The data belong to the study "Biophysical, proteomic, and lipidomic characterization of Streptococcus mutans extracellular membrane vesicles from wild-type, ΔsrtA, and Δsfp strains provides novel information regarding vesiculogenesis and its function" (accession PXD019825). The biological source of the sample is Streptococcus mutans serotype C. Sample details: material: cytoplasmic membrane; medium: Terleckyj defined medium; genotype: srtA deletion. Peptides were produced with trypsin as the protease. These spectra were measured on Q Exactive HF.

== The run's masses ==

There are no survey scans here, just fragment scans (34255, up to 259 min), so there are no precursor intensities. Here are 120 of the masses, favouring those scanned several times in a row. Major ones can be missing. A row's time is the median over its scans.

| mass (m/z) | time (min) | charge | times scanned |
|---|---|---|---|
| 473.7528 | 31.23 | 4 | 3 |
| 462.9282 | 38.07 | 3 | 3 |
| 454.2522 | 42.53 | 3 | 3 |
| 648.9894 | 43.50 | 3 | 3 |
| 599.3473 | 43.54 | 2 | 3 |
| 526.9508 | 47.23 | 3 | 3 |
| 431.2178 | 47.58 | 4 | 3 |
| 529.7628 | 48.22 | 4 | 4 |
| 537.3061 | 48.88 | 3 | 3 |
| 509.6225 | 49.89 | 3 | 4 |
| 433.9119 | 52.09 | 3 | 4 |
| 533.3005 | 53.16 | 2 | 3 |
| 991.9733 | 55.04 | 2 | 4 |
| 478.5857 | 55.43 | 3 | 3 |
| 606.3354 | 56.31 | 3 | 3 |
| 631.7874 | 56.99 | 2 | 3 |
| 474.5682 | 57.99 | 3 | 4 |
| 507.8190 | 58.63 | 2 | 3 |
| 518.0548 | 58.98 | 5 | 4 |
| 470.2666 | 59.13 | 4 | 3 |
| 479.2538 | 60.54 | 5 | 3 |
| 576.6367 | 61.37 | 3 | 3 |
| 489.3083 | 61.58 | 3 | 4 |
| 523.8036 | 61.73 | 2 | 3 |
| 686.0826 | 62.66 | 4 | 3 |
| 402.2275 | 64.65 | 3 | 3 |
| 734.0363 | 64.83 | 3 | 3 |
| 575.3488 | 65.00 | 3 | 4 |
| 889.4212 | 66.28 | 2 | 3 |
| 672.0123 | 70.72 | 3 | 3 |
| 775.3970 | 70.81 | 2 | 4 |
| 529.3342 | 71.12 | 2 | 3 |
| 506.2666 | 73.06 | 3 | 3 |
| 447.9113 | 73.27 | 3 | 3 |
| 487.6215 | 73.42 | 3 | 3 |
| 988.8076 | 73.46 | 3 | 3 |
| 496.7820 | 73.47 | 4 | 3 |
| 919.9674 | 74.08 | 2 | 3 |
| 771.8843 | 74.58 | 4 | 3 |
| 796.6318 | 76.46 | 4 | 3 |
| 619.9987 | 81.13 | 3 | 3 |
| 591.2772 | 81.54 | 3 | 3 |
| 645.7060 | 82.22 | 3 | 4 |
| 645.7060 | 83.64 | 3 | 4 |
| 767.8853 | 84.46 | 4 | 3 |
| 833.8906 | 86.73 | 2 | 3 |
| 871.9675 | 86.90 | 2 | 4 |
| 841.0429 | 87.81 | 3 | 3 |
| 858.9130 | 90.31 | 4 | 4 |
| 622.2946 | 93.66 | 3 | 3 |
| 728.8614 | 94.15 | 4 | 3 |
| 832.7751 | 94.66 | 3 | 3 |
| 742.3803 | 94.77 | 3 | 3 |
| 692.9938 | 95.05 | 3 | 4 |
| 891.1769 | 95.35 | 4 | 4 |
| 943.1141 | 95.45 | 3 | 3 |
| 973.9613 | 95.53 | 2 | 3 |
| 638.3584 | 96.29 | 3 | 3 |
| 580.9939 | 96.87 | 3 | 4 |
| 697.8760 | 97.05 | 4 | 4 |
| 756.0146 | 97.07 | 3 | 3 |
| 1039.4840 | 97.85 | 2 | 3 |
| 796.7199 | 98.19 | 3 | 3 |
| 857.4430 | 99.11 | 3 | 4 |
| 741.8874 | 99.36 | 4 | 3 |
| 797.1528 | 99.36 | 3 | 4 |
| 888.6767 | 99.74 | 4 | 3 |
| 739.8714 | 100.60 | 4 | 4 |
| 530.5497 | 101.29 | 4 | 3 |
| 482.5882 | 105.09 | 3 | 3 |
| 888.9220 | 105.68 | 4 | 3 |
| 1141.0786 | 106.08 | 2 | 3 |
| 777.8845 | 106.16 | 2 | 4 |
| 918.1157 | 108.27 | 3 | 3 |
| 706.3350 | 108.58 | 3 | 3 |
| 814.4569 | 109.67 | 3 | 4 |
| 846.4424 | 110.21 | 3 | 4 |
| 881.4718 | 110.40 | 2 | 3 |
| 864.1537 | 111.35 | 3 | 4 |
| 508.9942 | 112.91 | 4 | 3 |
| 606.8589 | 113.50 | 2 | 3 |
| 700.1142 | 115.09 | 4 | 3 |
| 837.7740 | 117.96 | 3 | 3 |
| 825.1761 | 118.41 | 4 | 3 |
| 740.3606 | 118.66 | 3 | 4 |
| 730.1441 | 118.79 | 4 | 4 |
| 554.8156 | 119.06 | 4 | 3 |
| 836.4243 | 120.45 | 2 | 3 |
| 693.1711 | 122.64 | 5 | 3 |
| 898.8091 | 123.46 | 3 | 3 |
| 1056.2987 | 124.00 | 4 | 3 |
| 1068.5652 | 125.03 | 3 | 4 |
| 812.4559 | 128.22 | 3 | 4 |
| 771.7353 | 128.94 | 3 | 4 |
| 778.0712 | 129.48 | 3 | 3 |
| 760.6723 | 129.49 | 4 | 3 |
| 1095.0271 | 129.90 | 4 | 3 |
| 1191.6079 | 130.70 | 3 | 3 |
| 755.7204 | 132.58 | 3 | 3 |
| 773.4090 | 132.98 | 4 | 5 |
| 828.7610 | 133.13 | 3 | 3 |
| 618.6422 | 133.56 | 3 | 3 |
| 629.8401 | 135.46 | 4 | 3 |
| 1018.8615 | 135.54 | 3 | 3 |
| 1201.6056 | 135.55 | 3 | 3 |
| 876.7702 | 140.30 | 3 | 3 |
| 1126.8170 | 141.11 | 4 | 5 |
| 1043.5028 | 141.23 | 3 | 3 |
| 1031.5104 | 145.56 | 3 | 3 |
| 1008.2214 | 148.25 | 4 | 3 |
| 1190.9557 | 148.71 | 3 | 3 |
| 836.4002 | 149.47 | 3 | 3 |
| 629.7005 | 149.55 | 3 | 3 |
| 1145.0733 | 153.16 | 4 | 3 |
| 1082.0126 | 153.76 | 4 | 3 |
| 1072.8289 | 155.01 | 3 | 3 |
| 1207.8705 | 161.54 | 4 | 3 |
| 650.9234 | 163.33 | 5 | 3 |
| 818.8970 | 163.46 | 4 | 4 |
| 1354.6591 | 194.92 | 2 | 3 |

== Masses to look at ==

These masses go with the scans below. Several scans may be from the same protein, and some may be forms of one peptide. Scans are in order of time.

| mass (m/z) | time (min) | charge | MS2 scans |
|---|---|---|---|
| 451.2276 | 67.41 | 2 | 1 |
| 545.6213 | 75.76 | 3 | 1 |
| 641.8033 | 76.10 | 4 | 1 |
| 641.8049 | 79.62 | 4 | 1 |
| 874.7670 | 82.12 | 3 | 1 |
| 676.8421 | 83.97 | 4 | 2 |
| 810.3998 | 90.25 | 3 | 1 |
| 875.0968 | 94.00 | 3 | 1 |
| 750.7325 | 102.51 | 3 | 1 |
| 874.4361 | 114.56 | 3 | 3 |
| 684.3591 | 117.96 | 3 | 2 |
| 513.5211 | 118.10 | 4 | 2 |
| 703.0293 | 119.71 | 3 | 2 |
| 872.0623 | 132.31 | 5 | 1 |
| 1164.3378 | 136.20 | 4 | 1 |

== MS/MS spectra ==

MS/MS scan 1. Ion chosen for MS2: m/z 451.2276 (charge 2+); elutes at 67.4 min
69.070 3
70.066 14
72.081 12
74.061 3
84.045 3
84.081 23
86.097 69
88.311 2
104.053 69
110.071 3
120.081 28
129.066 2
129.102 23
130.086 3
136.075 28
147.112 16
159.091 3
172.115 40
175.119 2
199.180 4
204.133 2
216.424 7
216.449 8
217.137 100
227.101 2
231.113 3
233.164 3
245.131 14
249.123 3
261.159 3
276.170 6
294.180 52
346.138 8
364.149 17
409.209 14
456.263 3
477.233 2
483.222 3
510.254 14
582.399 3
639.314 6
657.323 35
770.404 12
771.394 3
Fragment annotation: 74.061 [T immonium], 84.081 [K-NH3 immonium], 86.097 [L/I immonium], 104.053 [M immonium], 120.081 [F immonium], 129.102 [y1-H2O], 130.086 [y1-NH3], 147.112 [y1], 217.137 [a2], 231.113 [int FT-H2O], 233.164 [int LF-CO], 245.131 [b2], 249.123 [int FT], 261.159 [int LF], 276.170 [y2-H2O], 294.180 [y2], 346.138 [int FTD-H2O], 364.149 [int FTD], 409.209 [y3], 477.233 [int LFTD], 510.254 [y4], 639.314 [y5-H2O], 657.323 [y5], 770.404 [y6]
Matches:
1. MLFTDFK, 99%

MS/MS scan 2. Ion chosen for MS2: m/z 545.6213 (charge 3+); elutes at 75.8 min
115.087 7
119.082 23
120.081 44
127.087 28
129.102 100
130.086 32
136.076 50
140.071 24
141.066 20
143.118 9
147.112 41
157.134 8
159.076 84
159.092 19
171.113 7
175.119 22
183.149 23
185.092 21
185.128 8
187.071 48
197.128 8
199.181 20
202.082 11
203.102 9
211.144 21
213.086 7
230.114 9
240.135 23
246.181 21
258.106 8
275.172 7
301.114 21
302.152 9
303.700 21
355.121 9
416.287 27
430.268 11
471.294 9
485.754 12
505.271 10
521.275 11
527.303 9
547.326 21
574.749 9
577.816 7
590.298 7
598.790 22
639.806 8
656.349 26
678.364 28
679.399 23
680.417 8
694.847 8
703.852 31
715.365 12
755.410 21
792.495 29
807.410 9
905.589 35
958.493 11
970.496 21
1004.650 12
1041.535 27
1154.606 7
Fragment annotation: 129.102 [y1-H2O], 130.086 [y1-NH3], 147.112 [y1], 213.086 [b2-NH3], 230.114 [b2], 246.181 [y2], 416.287 [y4], 547.326 [y5], 678.364 [y6], 715.365 [b6], 807.410 [y7]
Matches:
1. TQEKLDLEMMGLVK, 99%

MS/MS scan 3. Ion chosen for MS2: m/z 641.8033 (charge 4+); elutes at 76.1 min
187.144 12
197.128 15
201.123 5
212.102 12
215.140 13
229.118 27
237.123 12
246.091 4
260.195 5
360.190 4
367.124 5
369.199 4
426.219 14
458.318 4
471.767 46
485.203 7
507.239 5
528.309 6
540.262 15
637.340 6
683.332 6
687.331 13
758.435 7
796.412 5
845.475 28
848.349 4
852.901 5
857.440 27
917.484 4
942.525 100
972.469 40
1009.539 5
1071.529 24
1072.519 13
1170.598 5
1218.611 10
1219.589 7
Fragment annotation: 187.144 [a2], 197.128 [b2-H2O], 215.140 [b2], 360.190 [b3-H2O], 369.199 [y3], 426.219 [y4], 540.262 [y5], 687.331 [y6], 852.901 [y15²⁺], 857.440 [y8], 972.469 [y9], 1071.529 [y10], 1218.611 [y11]
Matches:
1. LTYPNGDVYEGHFVN(deam)GIFNGHGR, 90%

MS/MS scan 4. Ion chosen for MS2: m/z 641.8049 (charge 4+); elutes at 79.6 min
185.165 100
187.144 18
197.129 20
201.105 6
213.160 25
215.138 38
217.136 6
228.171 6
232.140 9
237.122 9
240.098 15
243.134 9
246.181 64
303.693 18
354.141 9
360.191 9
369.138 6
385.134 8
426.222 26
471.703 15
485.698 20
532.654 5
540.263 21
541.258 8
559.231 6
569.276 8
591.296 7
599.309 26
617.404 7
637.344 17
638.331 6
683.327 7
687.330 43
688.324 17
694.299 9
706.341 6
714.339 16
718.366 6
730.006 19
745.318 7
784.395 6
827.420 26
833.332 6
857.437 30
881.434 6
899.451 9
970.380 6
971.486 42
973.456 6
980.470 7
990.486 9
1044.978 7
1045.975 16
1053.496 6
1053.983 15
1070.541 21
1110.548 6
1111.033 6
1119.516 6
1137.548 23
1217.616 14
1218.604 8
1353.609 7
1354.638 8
The same precursor as scan 3, but 4 min later. A modification may sit on another residue here, which would move the fragments between the two sites. Shared peaks include that scan's b2, y4, y5, y6 and y8.
Fragment annotation: 187.144 [a2], 197.129 [b2-H2O], 215.138 [b2], 232.140 [y2], 360.191 [b3-H2O], 385.134 [int PN(deam)GD], 426.222 [y4], 540.263 [y5], 687.330 [y6], 857.437 [y8], 971.486 [y9], 1070.541 [y10], 1217.616 [y11]
Matches:
1. LTYPN(deam)GDVYEGHFVNGIFNGHGR, 70%
2. LTYPNGDVYEGHFVNGIFNGHGR as its M+1 isotope, 20%
The 1 Da shift has two readings: isotope or deamidation.

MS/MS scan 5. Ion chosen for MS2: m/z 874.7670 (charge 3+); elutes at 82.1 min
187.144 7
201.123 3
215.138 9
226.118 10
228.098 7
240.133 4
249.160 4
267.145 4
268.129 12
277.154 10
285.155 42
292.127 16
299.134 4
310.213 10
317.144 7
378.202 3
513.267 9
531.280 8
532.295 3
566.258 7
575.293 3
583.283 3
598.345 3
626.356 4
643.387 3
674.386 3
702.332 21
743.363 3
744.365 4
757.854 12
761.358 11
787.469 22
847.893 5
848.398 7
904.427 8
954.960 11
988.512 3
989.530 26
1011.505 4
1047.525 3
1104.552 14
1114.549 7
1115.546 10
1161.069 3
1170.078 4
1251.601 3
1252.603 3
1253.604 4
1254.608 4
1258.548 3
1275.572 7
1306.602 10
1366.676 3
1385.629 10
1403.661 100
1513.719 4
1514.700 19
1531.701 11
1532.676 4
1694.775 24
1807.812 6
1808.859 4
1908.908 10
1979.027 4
Fragment annotation: 187.144 [int IT-CO], 201.123 [int LS], 215.138 [int IT], 226.118 [int QP], 249.160 [int LY-CO], 267.145 [b3-H2O], 268.129 [b3-NH3], 277.154 [int LY], 285.155 [b3], 292.127 [int YQ], 317.144 [int SGTA], 378.202 [int TLY], 583.283 [b7-H2O], 674.386 [y5], 702.332 [y12²⁺], 757.854 [y13-NH3²⁺], 787.469 [y6], 847.893 [y14²⁺], 848.398 [y14²⁺ isotope], 904.427 [y15²⁺], 954.960 [y16²⁺], 989.530 [y8], 1011.505 [y17²⁺], 1104.552 [y9], 1161.069 [y21-NH3²⁺], 1254.608 [y23²⁺], 1306.602 [y11], 1385.629 [y12-H2O], 1403.661 [y12], 1513.719 [y13-H2O], 1514.700 [y13-NH3], 1531.701 [y13], 1694.775 [y14], 1908.908 [y16]
Matches:
1. NGLSGTAITLYQPSDDSDIRELEK, 99%

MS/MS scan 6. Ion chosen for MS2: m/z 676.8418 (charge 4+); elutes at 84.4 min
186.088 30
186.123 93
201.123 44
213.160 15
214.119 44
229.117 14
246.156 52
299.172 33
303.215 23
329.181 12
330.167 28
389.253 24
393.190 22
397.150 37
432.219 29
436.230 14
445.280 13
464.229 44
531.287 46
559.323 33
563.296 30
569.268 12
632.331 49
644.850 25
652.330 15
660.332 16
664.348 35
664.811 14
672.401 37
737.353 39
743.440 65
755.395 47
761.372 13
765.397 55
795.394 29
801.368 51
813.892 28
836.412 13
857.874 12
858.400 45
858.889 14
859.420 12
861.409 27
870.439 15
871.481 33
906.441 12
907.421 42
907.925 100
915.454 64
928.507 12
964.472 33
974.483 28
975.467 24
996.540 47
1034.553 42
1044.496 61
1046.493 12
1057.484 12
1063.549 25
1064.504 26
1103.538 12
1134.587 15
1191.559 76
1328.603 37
Fragment annotation: 299.172 [int NAL], 330.167 [int TEV], 432.219 [y3], 436.230 [int ANLH], 531.287 [y4], 632.331 [b11²⁺], 660.332 [y5], 664.811 [y11²⁺], 761.372 [y6], 813.892 [y14²⁺], 870.439 [y15²⁺], 915.454 [y8], 1044.496 [y9], 1191.559 [y10], 1328.603 [y11]
Matches:
1. FKNYINNALANLHFEGPTEVQER, 99%

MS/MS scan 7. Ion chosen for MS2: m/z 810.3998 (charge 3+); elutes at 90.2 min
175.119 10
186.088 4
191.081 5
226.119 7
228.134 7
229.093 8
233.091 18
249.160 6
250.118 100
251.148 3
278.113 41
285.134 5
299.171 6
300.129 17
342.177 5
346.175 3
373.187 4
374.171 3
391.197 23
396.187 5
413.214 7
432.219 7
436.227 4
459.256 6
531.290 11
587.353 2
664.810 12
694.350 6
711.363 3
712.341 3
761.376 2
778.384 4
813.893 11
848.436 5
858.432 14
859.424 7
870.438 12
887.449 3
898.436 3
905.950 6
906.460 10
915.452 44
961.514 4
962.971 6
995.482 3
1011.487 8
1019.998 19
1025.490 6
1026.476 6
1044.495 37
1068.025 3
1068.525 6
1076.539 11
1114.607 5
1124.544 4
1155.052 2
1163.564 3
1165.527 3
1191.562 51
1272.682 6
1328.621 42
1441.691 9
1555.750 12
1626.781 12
Against scan 6, this peptide measures about 275.16 Da lighter. The peaks in common include that scan's y6, y8, y9, y10, y11, y11²⁺, y14²⁺ and y15²⁺.
Fragment annotation: 175.119 [y1], 186.088 [int NA], 228.134 [int IN], 229.093 [int NN], 250.118 [a2], 251.148 [int LH], 278.113 [b2], 285.134 [int HF], 299.171 [int NAL], 300.129 [int NNA], 342.177 [int INN], 373.187 [b3-H2O], 374.171 [b3-NH3], 391.197 [b3], 413.214 [int INNA], 432.219 [y3], 436.227 [int ANLH], 531.290 [y4], 664.810 [y11²⁺], 761.376 [y6], 778.384 [y13²⁺], 813.893 [y14²⁺], 858.432 [y7], 870.438 [y15²⁺], 905.950 [y16²⁺], 906.460 [y16²⁺ isotope], 915.452 [y8], 962.971 [y17²⁺], 1011.487 [y18-NH3²⁺], 1019.998 [y18²⁺], 1026.476 [y9-H2O], 1044.495 [y9], 1068.025 [y19-NH3²⁺], 1068.525 [y19-NH3²⁺ isotope], 1076.539 [y19²⁺], 1191.562 [y10], 1328.621 [y11], 1441.691 [y12], 1555.750 [y13], 1626.781 [y14]
Matches:
1. NYINNALANLHFEGPTEVQER, 99%

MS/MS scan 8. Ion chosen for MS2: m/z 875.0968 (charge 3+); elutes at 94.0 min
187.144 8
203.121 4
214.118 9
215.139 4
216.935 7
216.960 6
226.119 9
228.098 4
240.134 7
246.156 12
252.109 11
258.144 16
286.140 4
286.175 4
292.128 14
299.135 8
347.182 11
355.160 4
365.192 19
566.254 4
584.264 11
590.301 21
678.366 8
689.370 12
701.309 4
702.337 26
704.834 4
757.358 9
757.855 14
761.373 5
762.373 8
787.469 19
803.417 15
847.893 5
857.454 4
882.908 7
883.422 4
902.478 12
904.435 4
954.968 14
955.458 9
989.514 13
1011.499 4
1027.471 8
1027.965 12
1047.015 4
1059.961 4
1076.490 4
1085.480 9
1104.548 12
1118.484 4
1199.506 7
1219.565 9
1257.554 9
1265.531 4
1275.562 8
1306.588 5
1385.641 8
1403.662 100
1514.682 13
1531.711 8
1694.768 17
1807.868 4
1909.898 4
Compared with scan 5, this peptide measures about 0.99 Da heavier. Recurring here: scan 5's y12, y12²⁺, y13, y14, y14²⁺, y15²⁺, y16²⁺ and y17²⁺. Moved by the same mass: scan 5's b3 to 286.140.
Fragment annotation: 187.144 [int IT-CO], 215.139 [int IT], 226.119 [int QP], 258.144 [a3], 286.140 [b3], 286.175 [int TAI], 292.128 [int YQ], 355.160 [b4-H2O], 584.264 [b7-H2O], 702.337 [y12²⁺], 757.358 [y13-H2O²⁺], 757.855 [y13-NH3²⁺], 787.469 [y6], 847.893 [y14²⁺], 902.478 [y7], 904.435 [y15²⁺], 954.968 [y16²⁺], 989.514 [y8], 1011.499 [y17²⁺], 1047.015 [y18²⁺], 1104.548 [y9], 1219.565 [y10], 1306.588 [y11], 1385.641 [y12-H2O], 1403.662 [y12], 1514.682 [y13-NH3], 1531.711 [y13], 1694.768 [y14], 1807.868 [y15]
Matches:
1. N(deam)GLSGTAITLYQPSDDSDIRELEK, 95%

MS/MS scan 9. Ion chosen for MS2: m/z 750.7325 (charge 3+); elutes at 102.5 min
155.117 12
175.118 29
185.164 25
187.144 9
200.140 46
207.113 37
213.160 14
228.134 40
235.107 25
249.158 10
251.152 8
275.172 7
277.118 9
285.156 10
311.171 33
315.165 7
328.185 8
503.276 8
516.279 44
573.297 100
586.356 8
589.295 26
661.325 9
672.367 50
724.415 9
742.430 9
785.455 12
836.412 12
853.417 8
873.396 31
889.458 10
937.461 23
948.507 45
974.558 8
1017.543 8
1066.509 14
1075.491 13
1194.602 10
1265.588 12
Fragment annotation: 185.164 [int LV-CO], 200.140 [a2], 213.160 [int LV], 228.134 [b2], 275.172 [y3], 277.118 [int EF], 311.171 [b3-H2O], 315.165 [y4-NH3], 516.279 [y6], 573.297 [y7], 672.367 [y8], 785.455 [y9], 948.507 [y10]
Matches:
1. NITISVNQGEFVYLVGPSGAGK, 90%

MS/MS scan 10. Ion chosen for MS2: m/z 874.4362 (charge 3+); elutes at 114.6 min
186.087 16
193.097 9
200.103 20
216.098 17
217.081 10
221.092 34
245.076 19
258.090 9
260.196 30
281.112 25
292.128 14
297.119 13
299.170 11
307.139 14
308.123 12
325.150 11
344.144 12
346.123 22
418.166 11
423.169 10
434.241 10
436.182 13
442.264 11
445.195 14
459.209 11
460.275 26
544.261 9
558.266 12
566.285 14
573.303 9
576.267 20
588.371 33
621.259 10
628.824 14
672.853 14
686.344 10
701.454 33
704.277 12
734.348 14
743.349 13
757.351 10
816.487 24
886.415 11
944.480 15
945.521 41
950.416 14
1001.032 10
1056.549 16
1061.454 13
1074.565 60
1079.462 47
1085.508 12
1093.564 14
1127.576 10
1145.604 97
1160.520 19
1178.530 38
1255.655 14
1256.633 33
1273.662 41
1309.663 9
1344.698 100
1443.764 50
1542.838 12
Fragment annotation: 672.853 [b12²⁺], 1061.454 [y10-H2O], 1079.462 [y10], 1160.520 [y11-H2O], 1178.530 [y11], 1344.698 [b12], 1443.764 [b13], 1542.838 [b14]
Matches:
1. SGHLDIHKAHTFVVDEADMTLDLG, 30%

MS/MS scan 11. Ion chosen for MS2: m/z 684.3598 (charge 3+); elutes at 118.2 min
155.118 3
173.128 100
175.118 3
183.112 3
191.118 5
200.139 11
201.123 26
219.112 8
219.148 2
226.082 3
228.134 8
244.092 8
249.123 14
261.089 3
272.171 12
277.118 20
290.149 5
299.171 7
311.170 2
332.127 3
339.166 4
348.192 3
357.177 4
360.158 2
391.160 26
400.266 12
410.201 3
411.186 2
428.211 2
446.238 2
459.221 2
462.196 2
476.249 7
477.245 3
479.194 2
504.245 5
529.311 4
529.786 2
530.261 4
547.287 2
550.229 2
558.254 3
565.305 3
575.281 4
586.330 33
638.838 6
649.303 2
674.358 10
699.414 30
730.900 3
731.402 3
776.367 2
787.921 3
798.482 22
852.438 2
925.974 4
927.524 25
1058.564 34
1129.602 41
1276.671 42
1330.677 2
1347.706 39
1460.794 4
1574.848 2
Fragment annotation: 173.128 [a2], 175.118 [y1], 183.112 [b2-H2O], 191.118 [int AF-CO], 200.139 [int NI-CO], 201.123 [b2], 219.112 [int AF], 226.082 [int EN-H2O], 228.134 [int NI], 244.092 [int EN], 249.123 [int FE-CO], 261.089 [int ME], 272.171 [y2], 277.118 [int FE], 290.149 [int AFA], 299.171 [int NIA], 332.127 [int AME], 339.166 [int ENI-H2O], 348.192 [b3], 357.177 [int ENI], 360.158 [int MEV], 391.160 [int FEN], 400.266 [y3], 428.211 [int ENIA], 446.238 [int NIAF], 459.221 [b4-H2O], 479.194 [int FAME], 504.245 [int FENI], 529.311 [y4], 529.786 [y9²⁺], 565.305 [y10²⁺], 586.330 [y5], 638.838 [y11²⁺], 674.358 [y12²⁺], 699.414 [y6], 730.900 [y13²⁺], 731.402 [y13²⁺ isotope], 787.921 [y14²⁺], 798.482 [y7], 852.438 [y15²⁺], 925.974 [y16²⁺], 927.524 [y8], 1058.564 [y9], 1129.602 [y10], 1276.671 [y11], 1330.677 [y12-NH3], 1347.706 [y12], 1460.794 [y13]
Matches:
1. TVFENIAFAMEVIGEKPR, 99%

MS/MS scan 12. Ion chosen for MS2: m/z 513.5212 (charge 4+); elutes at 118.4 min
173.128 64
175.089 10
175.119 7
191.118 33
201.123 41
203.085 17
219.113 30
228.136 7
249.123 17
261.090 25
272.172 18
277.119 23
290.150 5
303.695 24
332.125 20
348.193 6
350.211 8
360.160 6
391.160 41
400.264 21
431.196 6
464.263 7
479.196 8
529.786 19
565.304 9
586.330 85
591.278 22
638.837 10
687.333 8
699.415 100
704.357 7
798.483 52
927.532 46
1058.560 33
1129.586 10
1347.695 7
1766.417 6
The same neutral mass as scan 11, at another charge and at about the same time. Recurring here: that scan's y6, y7, y8, y9, y9²⁺, y10²⁺, y11²⁺ and y12.
Fragment annotation: 173.128 [a2], 175.089 [int AM-CO], 175.119 [y1], 191.118 [int AF-CO], 201.123 [b2], 203.085 [int AM], 219.113 [int AF], 228.136 [int NI], 249.123 [int FE-CO], 261.090 [int ME], 272.172 [y2], 277.119 [int FE], 290.150 [int AFA], 332.125 [int AME], 348.193 [b3], 350.211 [y6²⁺], 360.160 [int MEV], 391.160 [int FEN], 400.264 [y3], 431.196 [int AMEV], 464.263 [y8²⁺], 479.196 [int FAME], 529.786 [y9²⁺], 565.304 [y10²⁺], 586.330 [y5], 591.278 [b5], 638.837 [y11²⁺], 687.333 [b6-NH3], 699.415 [y6], 704.357 [b6], 798.483 [y7], 927.532 [y8], 1058.560 [y9], 1347.695 [y12]
Matches:
1. TVFENIAFAMEVIGEKPR, 99%

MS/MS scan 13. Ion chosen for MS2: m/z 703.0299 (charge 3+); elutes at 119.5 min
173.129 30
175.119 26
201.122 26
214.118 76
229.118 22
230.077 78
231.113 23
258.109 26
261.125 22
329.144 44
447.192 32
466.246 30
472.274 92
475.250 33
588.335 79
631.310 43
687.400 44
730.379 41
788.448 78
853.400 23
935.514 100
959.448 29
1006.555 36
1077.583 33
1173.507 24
Fragment annotation: 201.122 [y2-NH3], 214.118 [int VN], 229.118 [int DL], 230.077 [int ND], 258.109 [int DAA], 261.125 [b2], 329.144 [int VND], 447.192 [b4], 475.250 [y5], 588.335 [y6], 631.310 [b6], 687.400 [y7], 730.379 [b7], 788.448 [y8], 935.514 [y9], 959.448 [b9], 1006.555 [y10], 1077.583 [y11]
Matches:
1. M(ox)LADLAVNDAAAFTVLADAAK, 99%

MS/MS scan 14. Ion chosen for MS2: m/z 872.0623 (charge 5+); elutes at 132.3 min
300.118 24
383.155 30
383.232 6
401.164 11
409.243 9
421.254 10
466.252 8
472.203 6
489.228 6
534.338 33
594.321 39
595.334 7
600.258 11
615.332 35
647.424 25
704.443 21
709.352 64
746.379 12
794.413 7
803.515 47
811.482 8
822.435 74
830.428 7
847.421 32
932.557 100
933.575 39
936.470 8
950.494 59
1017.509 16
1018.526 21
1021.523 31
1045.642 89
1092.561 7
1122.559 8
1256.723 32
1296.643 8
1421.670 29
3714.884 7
Fragment annotation: none
Matches: unassigned
A peptide near this m/z would explain some peaks: VLHALEMYESLQASIEEGDSNFGITMPEIEK, 4+, precursor 870.92. Ions: 421.254 [b4], 534.338 [b5], 615.332 [y5], 746.379 [y6], 847.421 [y7]

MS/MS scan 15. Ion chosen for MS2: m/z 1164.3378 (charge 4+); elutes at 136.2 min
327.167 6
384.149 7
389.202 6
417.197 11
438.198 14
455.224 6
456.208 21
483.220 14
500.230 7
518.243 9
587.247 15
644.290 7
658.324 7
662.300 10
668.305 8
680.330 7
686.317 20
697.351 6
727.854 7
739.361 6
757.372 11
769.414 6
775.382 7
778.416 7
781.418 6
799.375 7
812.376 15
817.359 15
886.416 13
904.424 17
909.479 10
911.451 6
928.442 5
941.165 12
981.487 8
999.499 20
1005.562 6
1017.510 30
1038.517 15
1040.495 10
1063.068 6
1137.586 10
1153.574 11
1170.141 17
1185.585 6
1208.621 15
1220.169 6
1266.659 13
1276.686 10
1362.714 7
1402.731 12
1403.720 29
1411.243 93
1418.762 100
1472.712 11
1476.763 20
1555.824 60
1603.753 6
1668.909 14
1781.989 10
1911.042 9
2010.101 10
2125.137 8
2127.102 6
Fragment annotation: none
Matches: no confident match

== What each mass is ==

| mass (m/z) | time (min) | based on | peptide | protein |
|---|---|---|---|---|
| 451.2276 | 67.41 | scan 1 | MLFTDFK | cshB |
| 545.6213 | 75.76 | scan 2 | TQEKLDLEMMGLVK | cshB |
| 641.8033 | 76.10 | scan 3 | LTYPNGDVYEGHFVN(deam)GIFNGHGR | MORN repeat protein (A0AAX1K1H2) |
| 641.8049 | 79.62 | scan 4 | LTYPN(deam)GDVYEGHFVNGIFNGHGR (uncertain) | MORN repeat protein (A0AAX1K1H2) |
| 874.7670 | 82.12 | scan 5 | NGLSGTAITLYQPSDDSDIRELEK | cshB |
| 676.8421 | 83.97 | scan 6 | FKNYINNALANLHFEGPTEVQER | cshB |
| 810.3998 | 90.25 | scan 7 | NYINNALANLHFEGPTEVQER | cshB |
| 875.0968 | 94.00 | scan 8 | N(deam)GLSGTAITLYQPSDDSDIRELEK | cshB |
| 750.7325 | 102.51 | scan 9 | NITISVNQGEFVYLVGPSGAGK | ftsE |
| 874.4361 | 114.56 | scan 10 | SGHLDIHKAHTFVVDEADMTLDLG (only a guess) | cshB, if the peptide is right |
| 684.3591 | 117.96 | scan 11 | TVFENIAFAMEVIGEKPR | ftsE |
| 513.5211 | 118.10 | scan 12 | TVFENIAFAMEVIGEKPR | ftsE |
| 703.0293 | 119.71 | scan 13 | M(ox)LADLAVNDAAAFTVLADAAK | rplT |
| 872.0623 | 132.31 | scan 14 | no label | - |
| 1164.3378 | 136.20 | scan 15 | no label | - |

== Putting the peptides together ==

- Scans 1, 2, 5, 6, 7 and 8: 5 peptides of DEAD-box ATP-dependent RNA helicase CshB (cshB, A0AAX1JZX5). These scans cover residues 1-30, 336-359 and 389-402 of its 447 residues. Scan 10 may belong here too.
- Scans 9, 11 and 12: 2 peptides of Cell division ATP-binding protein FtsE (ftsE, A0AAX1K3Y1). These scans cover residues 22-43 and 97-114 of its 230 residues.